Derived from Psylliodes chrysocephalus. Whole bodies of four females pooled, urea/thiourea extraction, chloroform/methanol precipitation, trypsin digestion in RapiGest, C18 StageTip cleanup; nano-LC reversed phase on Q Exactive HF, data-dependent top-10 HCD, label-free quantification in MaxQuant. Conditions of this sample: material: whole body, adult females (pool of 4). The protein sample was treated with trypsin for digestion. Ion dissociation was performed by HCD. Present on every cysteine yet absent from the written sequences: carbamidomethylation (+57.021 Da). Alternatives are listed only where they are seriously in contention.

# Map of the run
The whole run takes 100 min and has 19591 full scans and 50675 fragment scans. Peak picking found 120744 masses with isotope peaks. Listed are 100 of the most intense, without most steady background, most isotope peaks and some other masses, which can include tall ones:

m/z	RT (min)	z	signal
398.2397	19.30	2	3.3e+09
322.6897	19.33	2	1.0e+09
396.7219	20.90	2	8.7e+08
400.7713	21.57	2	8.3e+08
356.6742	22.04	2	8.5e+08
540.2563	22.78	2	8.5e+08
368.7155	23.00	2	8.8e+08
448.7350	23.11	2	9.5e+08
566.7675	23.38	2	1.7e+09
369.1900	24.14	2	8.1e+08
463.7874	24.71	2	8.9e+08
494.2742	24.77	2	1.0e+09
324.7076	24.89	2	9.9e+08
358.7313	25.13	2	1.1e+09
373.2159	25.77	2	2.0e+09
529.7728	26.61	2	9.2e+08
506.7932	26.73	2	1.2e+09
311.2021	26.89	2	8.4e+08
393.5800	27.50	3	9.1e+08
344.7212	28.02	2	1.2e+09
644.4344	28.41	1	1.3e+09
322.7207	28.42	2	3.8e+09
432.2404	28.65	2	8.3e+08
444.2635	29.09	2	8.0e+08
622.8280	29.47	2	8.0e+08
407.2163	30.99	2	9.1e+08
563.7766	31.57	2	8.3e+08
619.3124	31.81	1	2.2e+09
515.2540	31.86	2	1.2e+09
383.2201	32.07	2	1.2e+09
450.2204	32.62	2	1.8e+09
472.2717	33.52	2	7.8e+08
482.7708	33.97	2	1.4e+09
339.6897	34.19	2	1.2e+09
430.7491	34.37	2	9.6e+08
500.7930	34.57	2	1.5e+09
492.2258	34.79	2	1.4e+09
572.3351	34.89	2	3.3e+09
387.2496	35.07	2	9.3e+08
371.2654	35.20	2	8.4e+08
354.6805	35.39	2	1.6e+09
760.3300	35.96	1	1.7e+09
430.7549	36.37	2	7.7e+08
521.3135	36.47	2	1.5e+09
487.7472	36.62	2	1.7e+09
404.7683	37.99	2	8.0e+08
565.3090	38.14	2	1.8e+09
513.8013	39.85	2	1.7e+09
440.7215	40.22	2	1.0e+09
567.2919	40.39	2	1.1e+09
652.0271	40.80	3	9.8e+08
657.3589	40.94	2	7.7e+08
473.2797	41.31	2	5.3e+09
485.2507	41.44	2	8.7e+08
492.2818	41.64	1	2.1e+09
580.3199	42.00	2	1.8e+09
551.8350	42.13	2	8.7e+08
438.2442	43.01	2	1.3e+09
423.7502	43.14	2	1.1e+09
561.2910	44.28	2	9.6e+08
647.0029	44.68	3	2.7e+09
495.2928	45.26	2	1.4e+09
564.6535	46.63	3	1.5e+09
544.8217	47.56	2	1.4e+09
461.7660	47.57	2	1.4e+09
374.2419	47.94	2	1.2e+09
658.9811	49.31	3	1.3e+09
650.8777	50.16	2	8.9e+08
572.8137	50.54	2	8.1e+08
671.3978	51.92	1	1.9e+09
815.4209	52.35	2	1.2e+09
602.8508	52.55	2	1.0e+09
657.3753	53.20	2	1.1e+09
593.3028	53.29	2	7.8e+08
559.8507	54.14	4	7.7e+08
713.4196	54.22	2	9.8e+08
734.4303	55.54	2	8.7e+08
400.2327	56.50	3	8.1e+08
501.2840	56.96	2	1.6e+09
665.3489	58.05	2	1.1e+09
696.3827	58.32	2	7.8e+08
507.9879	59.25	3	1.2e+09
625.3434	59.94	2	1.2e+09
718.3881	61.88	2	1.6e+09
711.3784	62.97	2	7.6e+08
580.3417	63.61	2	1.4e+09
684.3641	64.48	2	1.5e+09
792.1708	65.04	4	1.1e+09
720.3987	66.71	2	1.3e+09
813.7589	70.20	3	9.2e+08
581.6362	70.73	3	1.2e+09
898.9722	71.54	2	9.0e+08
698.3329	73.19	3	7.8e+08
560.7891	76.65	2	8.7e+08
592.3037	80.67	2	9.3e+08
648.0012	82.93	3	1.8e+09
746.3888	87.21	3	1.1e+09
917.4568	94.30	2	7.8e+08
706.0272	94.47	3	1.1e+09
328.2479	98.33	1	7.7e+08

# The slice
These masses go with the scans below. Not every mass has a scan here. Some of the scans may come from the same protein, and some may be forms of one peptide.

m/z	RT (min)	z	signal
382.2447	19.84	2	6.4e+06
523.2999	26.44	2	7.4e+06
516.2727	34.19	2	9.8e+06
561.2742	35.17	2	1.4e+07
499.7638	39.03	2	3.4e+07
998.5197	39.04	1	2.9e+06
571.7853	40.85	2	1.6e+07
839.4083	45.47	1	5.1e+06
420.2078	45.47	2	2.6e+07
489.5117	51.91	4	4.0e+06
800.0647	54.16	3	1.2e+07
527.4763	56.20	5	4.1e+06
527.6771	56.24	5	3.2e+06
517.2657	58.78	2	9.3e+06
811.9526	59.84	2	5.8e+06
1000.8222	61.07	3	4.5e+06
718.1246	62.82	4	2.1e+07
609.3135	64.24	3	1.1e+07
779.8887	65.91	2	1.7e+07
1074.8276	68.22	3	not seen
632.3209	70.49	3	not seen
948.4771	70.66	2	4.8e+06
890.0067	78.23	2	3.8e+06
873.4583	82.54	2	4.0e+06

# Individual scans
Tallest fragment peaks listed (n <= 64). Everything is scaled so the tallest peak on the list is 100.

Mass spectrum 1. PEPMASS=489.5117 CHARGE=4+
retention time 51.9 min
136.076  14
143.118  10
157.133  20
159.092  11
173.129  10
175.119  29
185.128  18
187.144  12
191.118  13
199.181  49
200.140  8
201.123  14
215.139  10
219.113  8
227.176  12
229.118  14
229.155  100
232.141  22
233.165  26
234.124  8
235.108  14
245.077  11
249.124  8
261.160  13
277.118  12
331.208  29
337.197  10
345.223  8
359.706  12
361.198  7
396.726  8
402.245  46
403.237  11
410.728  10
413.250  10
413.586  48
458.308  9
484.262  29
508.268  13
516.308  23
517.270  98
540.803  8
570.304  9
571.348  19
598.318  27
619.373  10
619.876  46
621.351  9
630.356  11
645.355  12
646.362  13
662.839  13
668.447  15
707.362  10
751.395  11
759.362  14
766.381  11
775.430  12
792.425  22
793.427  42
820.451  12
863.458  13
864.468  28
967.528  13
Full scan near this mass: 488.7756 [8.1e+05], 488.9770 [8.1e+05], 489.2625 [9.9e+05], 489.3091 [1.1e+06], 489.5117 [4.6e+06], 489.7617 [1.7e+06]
Peptide call: KHAPCILFIDEIDAVGR with an M+1 precursor (confidence 99%)
From: AAA+ ATPase domain-containing protein (PSYICH_LOCUS7359, A0A9P0CQK3)
Fragment annotation: 175.119 y1 | 232.141 y2 | 331.208 y3 | 337.197 b3 | 402.245 y4 | 410.728 b7²⁺ | 484.262 b8²⁺ | 517.270 y5 | 540.803 b9²⁺ | 598.318 b10²⁺ | 630.356 y6 | 662.839 b11²⁺ | 707.362 b6 | 820.451 b7

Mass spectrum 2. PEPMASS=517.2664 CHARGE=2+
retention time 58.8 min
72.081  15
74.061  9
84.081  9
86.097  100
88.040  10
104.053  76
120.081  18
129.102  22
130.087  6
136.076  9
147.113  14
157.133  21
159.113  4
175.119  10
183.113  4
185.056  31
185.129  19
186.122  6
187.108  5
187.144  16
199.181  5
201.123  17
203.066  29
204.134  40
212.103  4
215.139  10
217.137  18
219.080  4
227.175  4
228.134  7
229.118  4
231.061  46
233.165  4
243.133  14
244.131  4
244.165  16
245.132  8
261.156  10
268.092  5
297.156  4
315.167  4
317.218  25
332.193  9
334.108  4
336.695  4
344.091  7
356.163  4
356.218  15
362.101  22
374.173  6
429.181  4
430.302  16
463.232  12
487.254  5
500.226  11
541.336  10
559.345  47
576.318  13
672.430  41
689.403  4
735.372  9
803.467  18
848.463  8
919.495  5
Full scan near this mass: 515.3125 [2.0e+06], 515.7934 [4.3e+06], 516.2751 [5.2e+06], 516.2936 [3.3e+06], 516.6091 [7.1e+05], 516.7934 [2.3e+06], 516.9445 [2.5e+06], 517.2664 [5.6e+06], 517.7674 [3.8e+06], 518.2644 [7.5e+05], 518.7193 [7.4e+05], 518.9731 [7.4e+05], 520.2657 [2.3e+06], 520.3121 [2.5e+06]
Peptide call: DDMIELLGK (confidence 99%)
From: AAA+ ATPase domain-containing protein (PSYICH_LOCUS7359, A0A9P0CQK3)
Fragment annotation: 84.081 immonium K-NH3 | 86.097 immonium L/I | 88.040 a1 | 104.053 immonium M | 129.102 y1-H2O | 130.087 y1-NH3 | 147.113 y1 | 186.122 y2-H2O | 187.108 y2-NH3 | 199.181 int. LL-CO | 203.066 a2 | 204.134 y2 | 215.139 int. IE-CO | 217.137 int. MI-CO | 227.175 int. LL | 231.061 b2 | 243.133 int. IE | 245.132 int. MI | 317.218 y3 | 334.108 a3 | 344.091 b3-H2O | 356.163 int. MIE-H2O | 356.218 int. IEL | 362.101 b3 | 374.173 int. MIE | 430.302 y4 | 541.336 y5-H2O | 559.345 y5 | 672.430 y6 | 803.467 y7

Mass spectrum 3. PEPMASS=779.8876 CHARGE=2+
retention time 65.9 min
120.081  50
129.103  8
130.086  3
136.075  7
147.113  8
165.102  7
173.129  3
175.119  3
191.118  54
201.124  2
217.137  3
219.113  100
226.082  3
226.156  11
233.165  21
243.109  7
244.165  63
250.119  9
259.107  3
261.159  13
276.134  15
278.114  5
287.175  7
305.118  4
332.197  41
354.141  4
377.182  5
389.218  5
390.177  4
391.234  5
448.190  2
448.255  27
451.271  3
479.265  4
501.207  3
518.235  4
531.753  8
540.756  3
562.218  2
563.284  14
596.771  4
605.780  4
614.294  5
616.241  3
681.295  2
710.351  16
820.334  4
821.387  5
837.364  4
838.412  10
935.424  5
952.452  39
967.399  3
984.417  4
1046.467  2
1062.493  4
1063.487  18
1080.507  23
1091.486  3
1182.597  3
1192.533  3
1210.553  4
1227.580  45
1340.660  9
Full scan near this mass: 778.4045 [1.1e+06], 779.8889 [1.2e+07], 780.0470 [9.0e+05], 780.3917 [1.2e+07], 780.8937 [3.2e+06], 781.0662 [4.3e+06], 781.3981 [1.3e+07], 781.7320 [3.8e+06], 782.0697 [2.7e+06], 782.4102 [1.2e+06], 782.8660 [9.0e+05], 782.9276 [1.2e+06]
Peptide call: AFIFQNQFDGFPK (confidence 99%)
From: Prostaglandin reductase 1 (PSYICH_LOCUS2168, A0A9P0CKT3)
Fragment annotation: 120.081 immonium F | 129.103 y1-H2O | 130.086 y1-NH3 | 147.113 y1 | 191.118 a2 | 219.113 b2 | 226.156 y2-H2O | 233.165 int. FI-CO | 243.109 int. QN | 244.165 y2 | 261.159 int. FI | 276.134 int. FQ | 332.197 b3 | 389.218 int. IFQ | 390.177 int. FQN | 391.234 y3 | 448.255 y4 | 451.271 a4 | 479.265 b4 | 518.235 int. FQNQ | 531.753 y9-H2O²⁺ | 540.756 y9²⁺ | 563.284 y5 | 605.780 y10-NH3²⁺ | 614.294 y10²⁺ | 710.351 y6 | 821.387 y7-NH3 | 838.412 y7 | 935.424 y8-NH3 | 952.452 y8 | 1062.493 y9-H2O | 1063.487 y9-NH3 | 1080.507 y9 | 1210.553 y10-NH3 | 1227.580 y10 | 1340.660 y11

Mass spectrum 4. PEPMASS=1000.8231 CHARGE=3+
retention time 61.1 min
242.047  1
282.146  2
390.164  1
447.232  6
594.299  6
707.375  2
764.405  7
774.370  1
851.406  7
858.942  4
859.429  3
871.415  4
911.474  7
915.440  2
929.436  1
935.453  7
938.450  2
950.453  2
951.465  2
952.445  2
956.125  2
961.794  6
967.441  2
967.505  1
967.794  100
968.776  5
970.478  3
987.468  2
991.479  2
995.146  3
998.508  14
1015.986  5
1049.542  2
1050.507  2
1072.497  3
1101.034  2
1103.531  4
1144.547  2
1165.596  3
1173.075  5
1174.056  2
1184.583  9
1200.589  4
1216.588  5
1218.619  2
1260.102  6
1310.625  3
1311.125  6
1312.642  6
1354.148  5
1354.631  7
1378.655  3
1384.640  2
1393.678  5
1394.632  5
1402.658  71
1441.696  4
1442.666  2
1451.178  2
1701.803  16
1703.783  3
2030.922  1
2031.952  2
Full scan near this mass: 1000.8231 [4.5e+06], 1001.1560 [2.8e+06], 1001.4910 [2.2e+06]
Peptide call: VPPSTSSGSGIGGSKPYEQWSFGLFGGTGR (confidence 99%)
From: AAA+ ATPase domain-containing protein (PSYICH_LOCUS7359, A0A9P0CQK3)
Fragment annotation: 282.146 int. PPS | 390.164 int. PYE | 447.232 y5 | 594.299 y6 | 707.375 y7 | 764.405 y8 | 851.406 y15²⁺ | 911.474 y9 | 915.440 y16²⁺ | 935.453 y28³⁺ | 950.453 y17-NH3²⁺ | 967.794 y29³⁺ | 970.478 b11 | 987.468 y18²⁺ | 995.146 parent-NH3³⁺ | 998.508 y10 | 1015.986 y19²⁺ | 1101.034 y21²⁺ | 1144.547 y22²⁺ | 1173.075 y23²⁺ | 1184.583 y11 | 1216.588 y24²⁺ | 1260.102 y25²⁺ | 1310.625 y26²⁺ | 1311.125 y26²⁺ 13C | 1312.642 y12 | 1354.148 y27²⁺ | 1393.678 y28-H2O²⁺ | 1402.658 y28²⁺ | 1441.696 y13 | 1442.666 y29-NH3²⁺ | 1451.178 y29²⁺ | 1701.803 y15

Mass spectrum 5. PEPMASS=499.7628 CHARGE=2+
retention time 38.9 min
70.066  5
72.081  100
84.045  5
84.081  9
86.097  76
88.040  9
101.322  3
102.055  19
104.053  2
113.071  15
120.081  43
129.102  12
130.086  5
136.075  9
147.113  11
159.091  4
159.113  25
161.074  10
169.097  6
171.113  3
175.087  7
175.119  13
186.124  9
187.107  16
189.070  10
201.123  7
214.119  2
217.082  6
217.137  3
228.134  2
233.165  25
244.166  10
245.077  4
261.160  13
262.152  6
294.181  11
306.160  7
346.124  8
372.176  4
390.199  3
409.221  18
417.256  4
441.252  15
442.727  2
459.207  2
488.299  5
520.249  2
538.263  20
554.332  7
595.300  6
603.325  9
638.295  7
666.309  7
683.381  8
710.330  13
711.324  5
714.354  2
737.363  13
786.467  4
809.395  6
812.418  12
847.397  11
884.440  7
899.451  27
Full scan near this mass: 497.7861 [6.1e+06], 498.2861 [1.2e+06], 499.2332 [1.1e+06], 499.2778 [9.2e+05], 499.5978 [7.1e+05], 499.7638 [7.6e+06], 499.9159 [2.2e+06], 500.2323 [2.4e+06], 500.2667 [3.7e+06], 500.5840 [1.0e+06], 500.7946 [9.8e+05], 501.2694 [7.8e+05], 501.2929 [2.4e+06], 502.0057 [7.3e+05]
Peptide call: VSEEIFFK (confidence 99%)
From: AAA+ ATPase domain-containing protein (PSYICH_LOCUS7359, A0A9P0CQK3)
Fragment annotation: 72.081 immonium V | 84.045 immonium E-H2O | 84.081 immonium K-NH3 | 86.097 immonium L/I | 102.055 immonium E | 120.081 immonium F | 129.102 y1-H2O | 130.086 y1-NH3 | 147.113 y1 | 159.113 a2 | 169.097 b2-H2O | 187.107 b2 | 217.082 int. SE | 233.165 int. IF-CO | 261.160 int. IF | 294.181 y2 | 346.124 int. SEE | 372.176 int. EEI | 390.199 int. EIF | 441.252 y3 | 459.207 int. SEEI | 554.332 y4 | 683.381 y5 | 812.418 y6 | 899.451 y7

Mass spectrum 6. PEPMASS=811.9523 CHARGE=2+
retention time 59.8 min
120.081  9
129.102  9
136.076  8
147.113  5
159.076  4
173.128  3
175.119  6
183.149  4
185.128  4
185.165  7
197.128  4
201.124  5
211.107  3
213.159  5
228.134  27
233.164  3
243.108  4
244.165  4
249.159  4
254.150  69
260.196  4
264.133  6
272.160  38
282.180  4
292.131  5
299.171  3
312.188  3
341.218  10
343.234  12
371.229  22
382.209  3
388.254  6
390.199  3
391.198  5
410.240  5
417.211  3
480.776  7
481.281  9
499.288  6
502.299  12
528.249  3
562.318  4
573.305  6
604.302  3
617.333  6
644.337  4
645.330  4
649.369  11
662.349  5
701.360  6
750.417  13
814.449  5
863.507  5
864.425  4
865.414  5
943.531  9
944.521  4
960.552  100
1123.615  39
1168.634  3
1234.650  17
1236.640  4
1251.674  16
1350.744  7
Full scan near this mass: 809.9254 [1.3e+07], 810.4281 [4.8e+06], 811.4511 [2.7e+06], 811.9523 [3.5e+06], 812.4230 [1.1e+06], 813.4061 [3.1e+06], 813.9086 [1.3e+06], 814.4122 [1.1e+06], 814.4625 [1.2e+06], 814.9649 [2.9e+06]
Peptide call: ASIVQYPLTFNQLK with an M+1 precursor (confidence 99%)
From: Prostaglandin reductase 1 (PSYICH_LOCUS2168, A0A9P0CKT3)
Fragment annotation: 120.081 immonium F | 129.102 y1-H2O | 136.076 immonium Y | 147.113 y1 | 159.076 b2 | 173.128 int. SI-CO | 185.165 int. IV-CO | 201.124 int. SI | 213.159 int. IV | 228.134 int. VQ | 243.108 int. NQ | 244.165 a3 | 254.150 b3-H2O | 260.196 y2 | 264.133 int. QY-CO | 272.160 b3 | 292.131 int. QY | 341.218 int. IVQ | 343.234 a4 | 371.229 b4 | 388.254 y3 | 391.198 int. VQY | 480.776 y8²⁺ | 481.281 b5-H2O | 499.288 b5 | 502.299 y4 | 562.318 y9²⁺ | 573.305 int. PLTFN | 617.333 y10-H2O²⁺ | 644.337 b6-H2O | 645.330 b6-NH3 | 649.369 y5 | 662.349 b6 | 701.360 int. PLTFNQ | 750.417 y6 | 863.507 y7 | 943.531 y8-NH3 | 960.552 y8 | 1123.615 y9 | 1234.650 b11 | 1251.674 y10 | 1350.744 y11

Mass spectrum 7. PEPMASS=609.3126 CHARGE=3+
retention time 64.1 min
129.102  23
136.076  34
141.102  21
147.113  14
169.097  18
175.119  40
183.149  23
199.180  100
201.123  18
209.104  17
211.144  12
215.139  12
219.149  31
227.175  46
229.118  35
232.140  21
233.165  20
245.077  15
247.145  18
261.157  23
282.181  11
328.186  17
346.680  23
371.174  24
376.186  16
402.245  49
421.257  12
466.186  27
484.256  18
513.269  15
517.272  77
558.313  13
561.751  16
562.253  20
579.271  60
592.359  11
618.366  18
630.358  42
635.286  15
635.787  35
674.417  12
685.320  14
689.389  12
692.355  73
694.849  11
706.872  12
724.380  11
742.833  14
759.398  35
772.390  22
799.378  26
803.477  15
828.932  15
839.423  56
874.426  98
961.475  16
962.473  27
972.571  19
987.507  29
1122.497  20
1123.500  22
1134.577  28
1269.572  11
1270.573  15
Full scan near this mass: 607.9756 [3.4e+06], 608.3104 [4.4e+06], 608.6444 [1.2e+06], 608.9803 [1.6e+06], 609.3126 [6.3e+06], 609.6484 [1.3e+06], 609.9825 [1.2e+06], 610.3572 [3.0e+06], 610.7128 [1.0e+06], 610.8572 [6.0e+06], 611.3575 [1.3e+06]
Peptide call: HAPCILFIDEIDAVGR (confidence 99%)
From: AAA+ ATPase domain-containing protein (PSYICH_LOCUS7359, A0A9P0CQK3)
Fragment annotation: 141.102 int. AP-CO | 169.097 int. AP | 175.119 y1 | 199.180 int. IL-CO | 201.123 int. ID-CO | 209.104 b2 | 227.175 int. IL | 229.118 int. ID | 232.140 y2 | 233.165 int. LF-CO | 245.077 int. DE | 261.157 int. LF | 346.680 b6²⁺ | 371.174 int. PCI | 376.186 int. FID | 402.245 y4 | 466.186 b4 | 484.256 int. PCIL | 517.272 y5 | 579.271 b5 | 630.358 y6 | 692.355 b6 | 759.398 y7 | 839.423 b7 | 874.426 y8 | 987.507 y9 | 1134.577 y10

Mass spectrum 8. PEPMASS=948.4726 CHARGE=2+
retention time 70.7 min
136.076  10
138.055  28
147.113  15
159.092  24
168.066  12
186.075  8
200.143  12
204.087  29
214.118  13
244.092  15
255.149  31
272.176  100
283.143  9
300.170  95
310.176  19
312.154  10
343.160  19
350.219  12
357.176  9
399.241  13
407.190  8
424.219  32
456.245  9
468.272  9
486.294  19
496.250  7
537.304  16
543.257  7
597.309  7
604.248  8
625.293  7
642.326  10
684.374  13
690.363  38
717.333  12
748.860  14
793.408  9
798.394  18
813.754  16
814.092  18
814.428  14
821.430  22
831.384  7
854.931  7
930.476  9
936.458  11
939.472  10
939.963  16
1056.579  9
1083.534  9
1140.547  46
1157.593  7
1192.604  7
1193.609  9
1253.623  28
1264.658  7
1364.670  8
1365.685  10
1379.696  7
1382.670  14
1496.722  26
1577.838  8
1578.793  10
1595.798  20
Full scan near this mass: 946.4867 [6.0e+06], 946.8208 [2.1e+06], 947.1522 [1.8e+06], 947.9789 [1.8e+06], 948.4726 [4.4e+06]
Peptide call: WLVNELGFDHFINYK with an M+1 precursor (confidence 90%)
From: Prostaglandin reductase 1 (PSYICH_LOCUS2168, A0A9P0CKT3)
Fragment annotation: 136.076 immonium Y | 147.113 y1 | 159.092 immonium W | 214.118 int. VN | 244.092 int. NE | 272.176 a2 | 300.170 b2 | 310.176 y2 | 343.160 int. VNE | 357.176 int. NEL | 399.241 b3 | 407.190 y3-NH3 | 424.219 y3 | 456.245 int. LVNE | 496.250 b4-NH3 | 537.304 y4 | 625.293 b5-NH3 | 642.326 b5 | 684.374 y5 | 748.860 y12²⁺ | 793.408 b13²⁺ | 798.394 y13²⁺ | 821.430 y6 | 854.931 y14²⁺ | 936.458 y7 | 939.472 parent-NH3²⁺ | 1083.534 y8 | 1140.547 y9 | 1253.623 y10 | 1364.670 y11-H2O | 1382.670 y11 | 1496.722 y12 | 1595.798 y13

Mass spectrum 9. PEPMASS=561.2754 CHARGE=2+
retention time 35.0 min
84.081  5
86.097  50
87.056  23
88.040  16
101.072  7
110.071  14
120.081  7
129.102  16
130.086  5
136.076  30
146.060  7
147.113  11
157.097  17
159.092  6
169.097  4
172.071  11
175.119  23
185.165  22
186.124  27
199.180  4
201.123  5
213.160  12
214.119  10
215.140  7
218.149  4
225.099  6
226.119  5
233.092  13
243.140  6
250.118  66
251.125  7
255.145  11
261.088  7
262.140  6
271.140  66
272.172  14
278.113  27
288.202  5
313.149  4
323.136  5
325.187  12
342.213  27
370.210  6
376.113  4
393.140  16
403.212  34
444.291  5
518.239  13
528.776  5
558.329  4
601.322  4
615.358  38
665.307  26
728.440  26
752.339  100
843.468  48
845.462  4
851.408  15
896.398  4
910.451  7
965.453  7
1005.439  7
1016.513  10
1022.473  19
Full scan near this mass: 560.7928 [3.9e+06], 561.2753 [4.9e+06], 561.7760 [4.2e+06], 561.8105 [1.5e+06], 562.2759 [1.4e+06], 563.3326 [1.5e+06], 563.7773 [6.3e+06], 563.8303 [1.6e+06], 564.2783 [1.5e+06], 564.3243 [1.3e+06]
Peptide call: VGNVSFDMPR (confidence 99%)
From: AAA+ ATPase domain-containing protein (PSYICH_LOCUS7359, A0A9P0CQK3)
Fragment annotation: 87.056 immonium N | 88.040 immonium D | 120.081 immonium F | 129.102 a2 | 157.097 b2 | 175.119 y1 | 255.145 y2-NH3 | 271.140 b3 | 272.172 y2 | 342.213 a4 | 370.210 b4 | 403.212 y3 | 518.239 y4 | 665.307 y5 | 752.339 y6 | 851.408 y7 | 965.453 y8 | 1005.439 y9-NH3 | 1022.473 y9
Likely also present: NYDLGNGVLR, 2+, precursor 560.79. Ions: 278.113 b2 | 288.202 y2 | 393.140 b3 | 444.291 y4 | 615.358 y6 | 728.440 y7 | 843.468 y8

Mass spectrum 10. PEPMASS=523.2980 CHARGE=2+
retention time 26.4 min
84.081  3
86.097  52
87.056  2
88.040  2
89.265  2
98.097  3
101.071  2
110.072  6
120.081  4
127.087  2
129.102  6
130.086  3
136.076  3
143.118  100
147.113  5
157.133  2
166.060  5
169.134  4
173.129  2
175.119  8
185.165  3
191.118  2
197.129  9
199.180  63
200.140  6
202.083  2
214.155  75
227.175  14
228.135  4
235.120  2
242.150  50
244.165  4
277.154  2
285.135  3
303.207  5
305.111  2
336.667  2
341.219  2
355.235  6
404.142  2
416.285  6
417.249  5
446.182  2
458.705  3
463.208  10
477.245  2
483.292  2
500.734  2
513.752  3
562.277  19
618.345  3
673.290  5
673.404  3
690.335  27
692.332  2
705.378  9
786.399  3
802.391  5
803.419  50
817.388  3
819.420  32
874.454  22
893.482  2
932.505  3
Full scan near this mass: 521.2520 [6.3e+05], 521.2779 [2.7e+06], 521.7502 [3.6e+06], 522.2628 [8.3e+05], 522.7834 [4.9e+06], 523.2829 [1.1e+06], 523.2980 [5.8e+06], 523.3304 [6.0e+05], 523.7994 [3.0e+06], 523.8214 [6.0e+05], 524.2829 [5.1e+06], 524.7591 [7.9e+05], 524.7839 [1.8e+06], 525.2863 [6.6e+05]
Peptide call: LINSSDIGVK (confidence 99%)
From: AAA+ ATPase domain-containing protein (PSYICH_LOCUS7359, A0A9P0CQK3)
Fragment annotation: 84.081 immonium K-NH3 | 86.097 immonium L/I | 87.056 immonium N | 88.040 immonium D | 129.102 y1-H2O | 130.086 y1-NH3 | 147.113 y1 | 199.180 a2 | 227.175 b2 | 341.219 b3 | 404.142 int. NSSD | 416.285 y4 | 618.345 y6 | 705.378 y7 | 802.391 y8-NH3 | 819.420 y8 | 932.505 y9

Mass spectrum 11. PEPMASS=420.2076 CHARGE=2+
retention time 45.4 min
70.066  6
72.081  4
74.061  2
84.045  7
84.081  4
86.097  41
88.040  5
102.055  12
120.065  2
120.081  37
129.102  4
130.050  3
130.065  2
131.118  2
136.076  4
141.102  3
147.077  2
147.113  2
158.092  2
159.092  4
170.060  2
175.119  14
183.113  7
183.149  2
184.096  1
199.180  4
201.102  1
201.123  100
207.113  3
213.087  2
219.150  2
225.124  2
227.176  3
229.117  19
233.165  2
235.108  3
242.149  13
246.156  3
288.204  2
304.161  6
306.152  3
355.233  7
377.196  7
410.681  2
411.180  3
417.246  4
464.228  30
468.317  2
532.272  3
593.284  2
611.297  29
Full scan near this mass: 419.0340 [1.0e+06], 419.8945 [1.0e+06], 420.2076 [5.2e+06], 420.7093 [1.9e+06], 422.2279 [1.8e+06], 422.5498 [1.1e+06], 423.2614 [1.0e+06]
Peptide call: DLFSMAR (confidence 95%)
From: AAA+ ATPase domain-containing protein (PSYICH_LOCUS7359, A0A9P0CQK3)
Fragment annotation: 86.097 immonium L/I | 88.040 a1 | 120.081 immonium F | 158.092 y1-NH3 | 175.119 y1 | 201.123 a2 | 207.113 int. FS-CO | 229.117 b2 | 235.108 int. FS | 246.156 y2 | 306.152 y5²⁺ | 377.196 y3 | 464.228 y4 | 593.284 y5-H2O | 611.297 y5

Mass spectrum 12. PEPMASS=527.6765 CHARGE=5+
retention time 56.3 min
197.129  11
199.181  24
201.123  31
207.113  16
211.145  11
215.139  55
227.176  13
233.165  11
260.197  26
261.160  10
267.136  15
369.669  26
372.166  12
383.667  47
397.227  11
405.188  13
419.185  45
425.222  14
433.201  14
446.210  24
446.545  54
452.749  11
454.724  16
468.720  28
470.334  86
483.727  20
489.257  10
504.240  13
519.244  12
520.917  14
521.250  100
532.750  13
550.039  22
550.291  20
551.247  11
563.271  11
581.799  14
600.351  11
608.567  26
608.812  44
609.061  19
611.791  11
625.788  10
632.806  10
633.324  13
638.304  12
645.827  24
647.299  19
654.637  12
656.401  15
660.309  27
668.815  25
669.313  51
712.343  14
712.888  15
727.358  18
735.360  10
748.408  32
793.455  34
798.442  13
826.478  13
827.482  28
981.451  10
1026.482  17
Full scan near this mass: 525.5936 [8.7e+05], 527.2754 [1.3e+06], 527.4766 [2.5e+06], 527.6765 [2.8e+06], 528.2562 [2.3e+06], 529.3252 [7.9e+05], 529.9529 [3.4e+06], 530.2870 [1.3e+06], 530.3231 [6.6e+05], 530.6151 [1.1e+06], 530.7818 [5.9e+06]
Peptide call: TVAYHEAGHAVAGWFLQHADPLLK with an M+3 precursor (confidence 90%)
From: AAA+ ATPase domain-containing protein (PSYICH_LOCUS7359, A0A9P0CQK3)
Fragment annotation: 201.123 b2 | 260.197 y2 | 372.166 int. AYH | 397.227 y7²⁺ | 452.749 y8-NH3²⁺ | 470.334 y4 | 483.727 b9²⁺ | 519.244 b10²⁺ | 632.806 b13²⁺ | 656.401 y6 | 712.888 y12²⁺ | 748.408 y13²⁺ | 793.455 y7

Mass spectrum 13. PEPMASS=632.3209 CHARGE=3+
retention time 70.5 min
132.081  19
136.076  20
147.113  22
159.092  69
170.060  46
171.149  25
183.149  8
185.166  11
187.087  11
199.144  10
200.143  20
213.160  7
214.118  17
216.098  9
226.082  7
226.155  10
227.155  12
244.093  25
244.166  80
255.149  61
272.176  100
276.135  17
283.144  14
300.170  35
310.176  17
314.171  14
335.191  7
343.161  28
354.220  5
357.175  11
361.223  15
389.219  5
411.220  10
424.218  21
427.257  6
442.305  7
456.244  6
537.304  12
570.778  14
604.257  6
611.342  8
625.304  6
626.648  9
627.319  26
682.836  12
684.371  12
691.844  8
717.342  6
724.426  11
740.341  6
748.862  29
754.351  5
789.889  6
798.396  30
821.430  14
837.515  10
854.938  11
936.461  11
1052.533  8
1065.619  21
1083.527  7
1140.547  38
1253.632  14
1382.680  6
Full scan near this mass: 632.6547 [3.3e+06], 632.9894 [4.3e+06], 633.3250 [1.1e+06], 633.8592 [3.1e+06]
Peptide call: WLVNELGFDHFINYK (confidence 99%)
From: Prostaglandin reductase 1 (PSYICH_LOCUS2168, A0A9P0CKT3)
Fragment annotation: 136.076 immonium Y | 147.113 y1 | 159.092 immonium W | 185.166 int. LV-CO | 213.160 int. LV | 214.118 int. VN | 216.098 int. NE-CO | 226.082 int. NE-H2O | 244.093 int. NE | 272.176 a2 | 300.170 b2 | 310.176 y2 | 343.161 int. VNE | 357.175 int. NEL | 411.220 y6²⁺ | 424.218 y3 | 456.244 int. LVNE | 537.304 y4 | 570.778 y9²⁺ | 625.304 b5-NH3 | 626.648 parent-NH3³⁺ | 627.319 y10²⁺ | 682.836 y11-H2O²⁺ | 684.371 y5 | 691.844 y11²⁺ | 748.862 y12²⁺ | 789.889 y13-NH3²⁺ | 798.396 y13²⁺ | 821.430 y6 | 854.938 y14²⁺ | 936.461 y7 | 1083.527 y8 | 1140.547 y9 | 1253.632 y10 | 1382.680 y11

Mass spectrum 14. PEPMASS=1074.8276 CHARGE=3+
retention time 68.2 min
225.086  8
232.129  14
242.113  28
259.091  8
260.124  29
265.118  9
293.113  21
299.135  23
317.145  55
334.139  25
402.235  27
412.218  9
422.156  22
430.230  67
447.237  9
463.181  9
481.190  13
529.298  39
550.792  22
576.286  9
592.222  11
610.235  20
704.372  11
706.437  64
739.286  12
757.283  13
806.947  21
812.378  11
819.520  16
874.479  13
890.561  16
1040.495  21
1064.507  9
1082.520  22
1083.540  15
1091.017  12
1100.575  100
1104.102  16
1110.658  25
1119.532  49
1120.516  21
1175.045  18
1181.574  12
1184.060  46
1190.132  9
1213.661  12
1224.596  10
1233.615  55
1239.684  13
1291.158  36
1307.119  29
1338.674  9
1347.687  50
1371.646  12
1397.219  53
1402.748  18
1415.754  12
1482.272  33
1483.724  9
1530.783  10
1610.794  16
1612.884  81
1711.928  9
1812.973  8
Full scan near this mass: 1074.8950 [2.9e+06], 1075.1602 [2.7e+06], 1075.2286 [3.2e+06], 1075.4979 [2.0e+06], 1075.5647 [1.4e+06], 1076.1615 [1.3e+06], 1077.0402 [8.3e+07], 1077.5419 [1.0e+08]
Peptide call: STYEEFVEGTGSFEEDTTLPEGLKEWNK (confidence 99%)
From: AAA+ ATPase domain-containing protein (PSYICH_LOCUS7359, A0A9P0CQK3)
Fragment annotation: 334.139 b3-H2O | 422.156 int. YEE | 447.237 y3 | 463.181 b4-H2O | 481.190 b4 | 550.792 y9²⁺ | 592.222 b5-H2O | 610.235 b5 | 704.372 y5 | 739.286 b6-H2O | 874.479 y7 | 1040.495 y18²⁺ | 1082.520 y19-NH3²⁺ | 1083.540 y9-NH3 | 1091.017 y19²⁺ | 1100.575 y9 | 1119.532 y20²⁺ | 1175.045 y21-H2O²⁺ | 1184.060 y21²⁺ | 1213.661 y10 | 1224.596 y22-H2O²⁺ | 1307.119 y23²⁺ | 1371.646 y24²⁺ | 1415.754 y12 | 1530.783 y13

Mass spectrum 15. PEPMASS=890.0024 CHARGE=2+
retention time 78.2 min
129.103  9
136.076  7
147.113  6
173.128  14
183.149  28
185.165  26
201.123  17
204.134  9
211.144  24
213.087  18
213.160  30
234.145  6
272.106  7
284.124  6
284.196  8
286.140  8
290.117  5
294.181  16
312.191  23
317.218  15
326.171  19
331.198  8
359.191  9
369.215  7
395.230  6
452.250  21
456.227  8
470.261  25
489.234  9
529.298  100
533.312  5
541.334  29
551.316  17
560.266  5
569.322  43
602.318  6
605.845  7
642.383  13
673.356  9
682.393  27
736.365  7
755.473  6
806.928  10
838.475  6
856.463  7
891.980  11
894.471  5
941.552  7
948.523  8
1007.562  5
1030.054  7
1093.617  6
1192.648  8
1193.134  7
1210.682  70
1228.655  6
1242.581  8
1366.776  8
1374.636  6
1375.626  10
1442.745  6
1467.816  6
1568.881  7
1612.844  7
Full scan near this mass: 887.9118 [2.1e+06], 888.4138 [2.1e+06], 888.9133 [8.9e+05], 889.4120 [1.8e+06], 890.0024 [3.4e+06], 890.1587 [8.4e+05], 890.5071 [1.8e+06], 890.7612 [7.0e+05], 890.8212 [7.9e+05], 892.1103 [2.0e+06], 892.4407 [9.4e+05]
Peptide call: PLTTGVPTAWLIPDIGK (confidence 99%)
From: Prostaglandin reductase 1 (PSYICH_LOCUS2168, A0A9P0CKT3)
Fragment annotation: 129.103 y1-H2O | 147.113 y1 | 183.149 a2 | 204.134 y2 | 211.144 b2 | 213.087 int. PD | 284.196 a3 | 286.140 int. DIG | 294.181 b3-H2O | 312.191 b3 | 317.218 y3 | 326.171 int. IPD | 359.191 int. TTGV | 369.215 int. VPTA | 395.230 b4-H2O | 452.250 b5-H2O | 456.227 int. PTAW | 470.261 b5 | 529.298 y5 | 551.316 b6-H2O | 605.845 y11²⁺ | 642.383 y6 | 682.393 int. PTAWLI | 755.473 y7 | 941.552 y8 | 1210.682 y11 | 1366.776 y13 | 1467.816 y14 | 1568.881 y15

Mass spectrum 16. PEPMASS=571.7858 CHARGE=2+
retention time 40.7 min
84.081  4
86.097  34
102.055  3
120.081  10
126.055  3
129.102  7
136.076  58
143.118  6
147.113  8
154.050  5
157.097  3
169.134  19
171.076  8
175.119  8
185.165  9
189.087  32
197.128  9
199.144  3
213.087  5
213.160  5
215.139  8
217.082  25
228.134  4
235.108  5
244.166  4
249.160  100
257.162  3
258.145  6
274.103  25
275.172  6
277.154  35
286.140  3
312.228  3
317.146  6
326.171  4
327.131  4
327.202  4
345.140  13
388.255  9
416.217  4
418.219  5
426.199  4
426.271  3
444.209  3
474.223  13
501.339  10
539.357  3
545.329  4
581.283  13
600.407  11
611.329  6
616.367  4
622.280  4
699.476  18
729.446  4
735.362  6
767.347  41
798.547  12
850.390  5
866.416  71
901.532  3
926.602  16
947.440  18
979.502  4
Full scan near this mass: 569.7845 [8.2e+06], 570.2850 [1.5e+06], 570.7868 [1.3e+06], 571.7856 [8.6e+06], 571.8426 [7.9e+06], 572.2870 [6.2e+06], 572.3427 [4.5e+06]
Peptide call: YIVGEYGWR (confidence 99%)
From: Prostaglandin reductase 1 (PSYICH_LOCUS2168, A0A9P0CKT3)
Fragment annotation: 86.097 immonium L/I | 102.055 immonium E | 129.102 int. VG-CO | 136.076 immonium Y | 157.097 int. VG | 175.119 y1 | 185.165 int. IV-CO | 213.160 int. IV | 249.160 a2 | 277.154 b2 | 286.140 int. VGE | 418.219 y3 | 581.283 y4 | 767.347 y6 | 866.416 y7 | 979.502 y8
Likely also present: SEGAVVVLLQK, 2+, precursor 571.84. Ions: 147.113 y1 | 217.082 b2 | 274.103 b3 | 275.172 y2 | 345.140 b4 | 388.255 y3 | 444.209 b5 | 501.339 y4 | 600.407 y5 | 699.476 y6 | 798.547 y7 | 926.602 y9

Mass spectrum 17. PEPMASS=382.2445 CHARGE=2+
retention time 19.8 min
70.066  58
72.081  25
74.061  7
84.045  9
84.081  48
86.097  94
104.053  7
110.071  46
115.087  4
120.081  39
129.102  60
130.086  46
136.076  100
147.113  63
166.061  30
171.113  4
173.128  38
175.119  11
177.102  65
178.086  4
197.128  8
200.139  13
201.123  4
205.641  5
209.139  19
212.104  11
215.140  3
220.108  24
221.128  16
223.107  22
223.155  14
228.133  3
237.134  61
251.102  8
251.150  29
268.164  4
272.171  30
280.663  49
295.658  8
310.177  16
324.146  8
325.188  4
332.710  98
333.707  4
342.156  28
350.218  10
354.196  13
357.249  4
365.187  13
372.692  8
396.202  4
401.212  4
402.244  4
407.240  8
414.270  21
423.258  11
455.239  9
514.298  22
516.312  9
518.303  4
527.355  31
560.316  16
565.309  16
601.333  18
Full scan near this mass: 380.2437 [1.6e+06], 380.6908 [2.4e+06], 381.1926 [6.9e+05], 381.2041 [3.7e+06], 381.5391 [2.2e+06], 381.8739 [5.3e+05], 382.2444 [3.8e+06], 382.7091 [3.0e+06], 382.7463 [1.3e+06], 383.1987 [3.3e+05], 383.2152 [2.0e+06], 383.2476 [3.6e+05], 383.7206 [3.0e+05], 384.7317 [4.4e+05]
Peptide call: VHLGPLK (confidence 98%)
From: AAA+ ATPase domain-containing protein (PSYICH_LOCUS7359, A0A9P0CQK3)
Fragment annotation: 70.066 immonium P | 72.081 immonium V | 84.081 immonium K-NH3 | 86.097 immonium L/I | 110.071 immonium H | 129.102 y1-H2O | 130.086 y1-NH3 | 147.113 y1 | 209.139 a2 | 237.134 b2 | 268.164 int. LGP | 332.710 y6²⁺ | 350.218 b3 | 357.249 y3 | 407.240 b4 | 414.270 y4 | 527.355 y5

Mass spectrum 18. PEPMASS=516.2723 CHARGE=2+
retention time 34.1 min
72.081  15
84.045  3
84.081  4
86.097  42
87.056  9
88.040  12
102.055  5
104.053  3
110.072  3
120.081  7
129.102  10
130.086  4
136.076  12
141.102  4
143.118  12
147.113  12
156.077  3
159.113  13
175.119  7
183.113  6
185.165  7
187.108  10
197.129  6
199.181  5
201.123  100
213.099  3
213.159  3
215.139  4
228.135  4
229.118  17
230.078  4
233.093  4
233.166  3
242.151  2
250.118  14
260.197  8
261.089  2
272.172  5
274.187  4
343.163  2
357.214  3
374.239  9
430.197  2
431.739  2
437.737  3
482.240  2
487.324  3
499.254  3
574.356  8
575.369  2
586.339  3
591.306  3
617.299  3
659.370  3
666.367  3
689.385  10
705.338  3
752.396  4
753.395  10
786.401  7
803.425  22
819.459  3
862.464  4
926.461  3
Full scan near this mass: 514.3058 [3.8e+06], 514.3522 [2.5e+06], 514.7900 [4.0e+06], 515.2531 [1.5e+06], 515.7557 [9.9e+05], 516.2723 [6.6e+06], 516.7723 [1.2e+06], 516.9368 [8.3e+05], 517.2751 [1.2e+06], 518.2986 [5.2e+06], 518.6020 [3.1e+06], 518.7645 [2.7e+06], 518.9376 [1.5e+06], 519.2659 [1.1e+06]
Peptide call: DLNDSINLK (confidence 99%)
From: AAA+ ATPase domain-containing protein (PSYICH_LOCUS7359, A0A9P0CQK3)
Fragment annotation: 84.081 immonium K-NH3 | 86.097 immonium L/I | 87.056 immonium N | 88.040 a1 | 129.102 y1-H2O | 130.086 y1-NH3 | 147.113 y1 | 201.123 a2 | 228.135 int. LN | 229.118 b2 | 230.078 int. ND | 260.197 y2 | 343.163 b3 | 357.214 y3-NH3 | 374.239 y3 | 487.324 y4 | 574.356 y5 | 689.385 y6 | 786.401 y7-NH3 | 803.425 y7

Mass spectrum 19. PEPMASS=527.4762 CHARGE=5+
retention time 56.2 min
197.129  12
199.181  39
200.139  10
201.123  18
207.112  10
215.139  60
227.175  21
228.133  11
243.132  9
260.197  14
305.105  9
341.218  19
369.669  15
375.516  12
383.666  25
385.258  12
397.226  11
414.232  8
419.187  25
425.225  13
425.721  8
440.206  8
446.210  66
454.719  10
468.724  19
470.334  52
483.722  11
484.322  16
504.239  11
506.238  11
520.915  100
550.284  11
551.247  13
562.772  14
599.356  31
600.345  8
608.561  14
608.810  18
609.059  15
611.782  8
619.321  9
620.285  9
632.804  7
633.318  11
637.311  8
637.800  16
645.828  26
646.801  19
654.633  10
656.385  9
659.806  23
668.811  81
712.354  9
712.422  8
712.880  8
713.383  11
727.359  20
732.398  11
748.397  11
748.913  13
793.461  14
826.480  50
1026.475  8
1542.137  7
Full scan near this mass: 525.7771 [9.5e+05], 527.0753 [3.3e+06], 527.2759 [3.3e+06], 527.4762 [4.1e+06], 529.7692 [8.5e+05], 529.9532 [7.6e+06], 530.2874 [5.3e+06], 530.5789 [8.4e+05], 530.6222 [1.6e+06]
Peptide call: TVAYHEAGHAVAGWFLQHADPLLK with an M+2 precursor (confidence 90%)
From: AAA+ ATPase domain-containing protein (PSYICH_LOCUS7359, A0A9P0CQK3)
Fragment annotation: 201.123 b2 | 260.197 y2 | 397.226 y7²⁺ | 470.334 y4 | 483.722 b9²⁺ | 632.804 b13²⁺ | 656.385 y6 | 712.880 y12²⁺ | 713.383 y12²⁺ 13C | 748.397 y13²⁺ | 793.461 y7

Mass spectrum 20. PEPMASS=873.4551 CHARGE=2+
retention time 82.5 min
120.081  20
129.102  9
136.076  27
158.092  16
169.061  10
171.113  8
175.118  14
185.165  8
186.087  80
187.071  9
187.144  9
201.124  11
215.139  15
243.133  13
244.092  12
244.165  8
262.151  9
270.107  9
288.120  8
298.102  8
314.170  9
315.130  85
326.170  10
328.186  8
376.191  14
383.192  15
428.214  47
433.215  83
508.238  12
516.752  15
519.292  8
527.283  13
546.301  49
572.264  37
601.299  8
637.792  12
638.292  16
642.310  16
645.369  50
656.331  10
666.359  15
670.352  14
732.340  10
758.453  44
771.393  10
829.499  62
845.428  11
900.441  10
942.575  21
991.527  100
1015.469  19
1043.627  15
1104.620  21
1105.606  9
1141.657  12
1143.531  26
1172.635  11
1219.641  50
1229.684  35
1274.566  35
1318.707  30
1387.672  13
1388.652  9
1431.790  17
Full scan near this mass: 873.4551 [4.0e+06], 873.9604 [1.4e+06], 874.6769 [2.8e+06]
Peptide call: NAELVDIPEVFQMLK (confidence 90%)
From: N-acetyltransferase domain-containing protein (PSYICH_LOCUS3107, A0A9P0CMF4)
Fragment annotation: 120.081 immonium F | 129.102 y1-H2O | 158.092 a2 | 169.061 b2-NH3 | 186.087 b2 | 298.102 b3-NH3 | 314.170 int. AEL | 315.130 b3 | 326.170 int. DIP | 328.186 int. LVD | 428.214 b4 | 519.292 y4 | 527.283 b5 | 601.299 int. PEVFQ | 642.310 b6 | 666.359 y5 | 732.340 int. PEVFQM | 991.527 y8 | 1104.620 y9 | 1219.641 y10 | 1318.707 y11 | 1431.790 y12

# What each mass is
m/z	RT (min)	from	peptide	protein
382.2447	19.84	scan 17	VHLGPLK	AAA+ ATPase domain-containing protein (A0A9P0CQK3)
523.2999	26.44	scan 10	LINSSDIGVK	AAA+ ATPase domain-containing protein (A0A9P0CQK3)
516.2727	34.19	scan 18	DLNDSINLK	AAA+ ATPase domain-containing protein (A0A9P0CQK3)
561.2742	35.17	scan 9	VGNVSFDMPR	AAA+ ATPase domain-containing protein (A0A9P0CQK3)
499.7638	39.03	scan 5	VSEEIFFK	AAA+ ATPase domain-containing protein (A0A9P0CQK3)
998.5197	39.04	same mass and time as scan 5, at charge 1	VSEEIFFK	AAA+ ATPase domain-containing protein (A0A9P0CQK3)
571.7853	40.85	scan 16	YIVGEYGWR	Prostaglandin reductase 1 (A0A9P0CKT3)
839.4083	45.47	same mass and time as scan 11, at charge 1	DLFSMAR	AAA+ ATPase domain-containing protein (A0A9P0CQK3)
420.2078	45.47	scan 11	DLFSMAR	AAA+ ATPase domain-containing protein (A0A9P0CQK3)
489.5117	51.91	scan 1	KHAPCILFIDEIDAVGR with an M+1 precursor	AAA+ ATPase domain-containing protein (A0A9P0CQK3)
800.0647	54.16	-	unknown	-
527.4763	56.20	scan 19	TVAYHEAGHAVAGWFLQHADPLLK with an M+2 precursor	AAA+ ATPase domain-containing protein (A0A9P0CQK3)
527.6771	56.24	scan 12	TVAYHEAGHAVAGWFLQHADPLLK with an M+3 precursor	AAA+ ATPase domain-containing protein (A0A9P0CQK3)
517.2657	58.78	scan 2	DDMIELLGK	AAA+ ATPase domain-containing protein (A0A9P0CQK3)
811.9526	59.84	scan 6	ASIVQYPLTFNQLK with an M+1 precursor	Prostaglandin reductase 1 (A0A9P0CKT3)
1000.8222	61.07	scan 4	VPPSTSSGSGIGGSKPYEQWSFGLFGGTGR	AAA+ ATPase domain-containing protein (A0A9P0CQK3)
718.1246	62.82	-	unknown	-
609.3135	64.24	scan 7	HAPCILFIDEIDAVGR	AAA+ ATPase domain-containing protein (A0A9P0CQK3)
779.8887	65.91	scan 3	AFIFQNQFDGFPK	Prostaglandin reductase 1 (A0A9P0CKT3)
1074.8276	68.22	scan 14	STYEEFVEGTGSFEEDTTLPEGLKEWNK	AAA+ ATPase domain-containing protein (A0A9P0CQK3)
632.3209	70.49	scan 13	WLVNELGFDHFINYK	Prostaglandin reductase 1 (A0A9P0CKT3)
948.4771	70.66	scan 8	WLVNELGFDHFINYK with an M+1 precursor	Prostaglandin reductase 1 (A0A9P0CKT3)
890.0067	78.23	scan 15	PLTTGVPTAWLIPDIGK	Prostaglandin reductase 1 (A0A9P0CKT3)
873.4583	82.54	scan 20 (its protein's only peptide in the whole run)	NAELVDIPEVFQMLK	N-acetyltransferase domain-containing protein (A0A9P0CMF4) (rests on one peptide)

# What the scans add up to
- Scans 1, 2, 4, 5, 7, 9, 10, 11, 12, 14, 17, 18 and 19: 12 peptides of AAA+ ATPase domain-containing protein (PSYICH_LOCUS7359, A0A9P0CQK3). These scans cover residues 98-127, 298-307, 392-415, 490-496, 534-542, 569-592, 632-639, 669-678, 738-746 and 753-780 of its 796 residues.
- Scans 3, 6, 8, 13, 15 and 16: 5 peptides of Prostaglandin reductase 1 (PSYICH_LOCUS2168, A0A9P0CKT3). These scans cover residues 27-39, 105-113, 122-138, 207-221 and 279-292 of its 354 residues.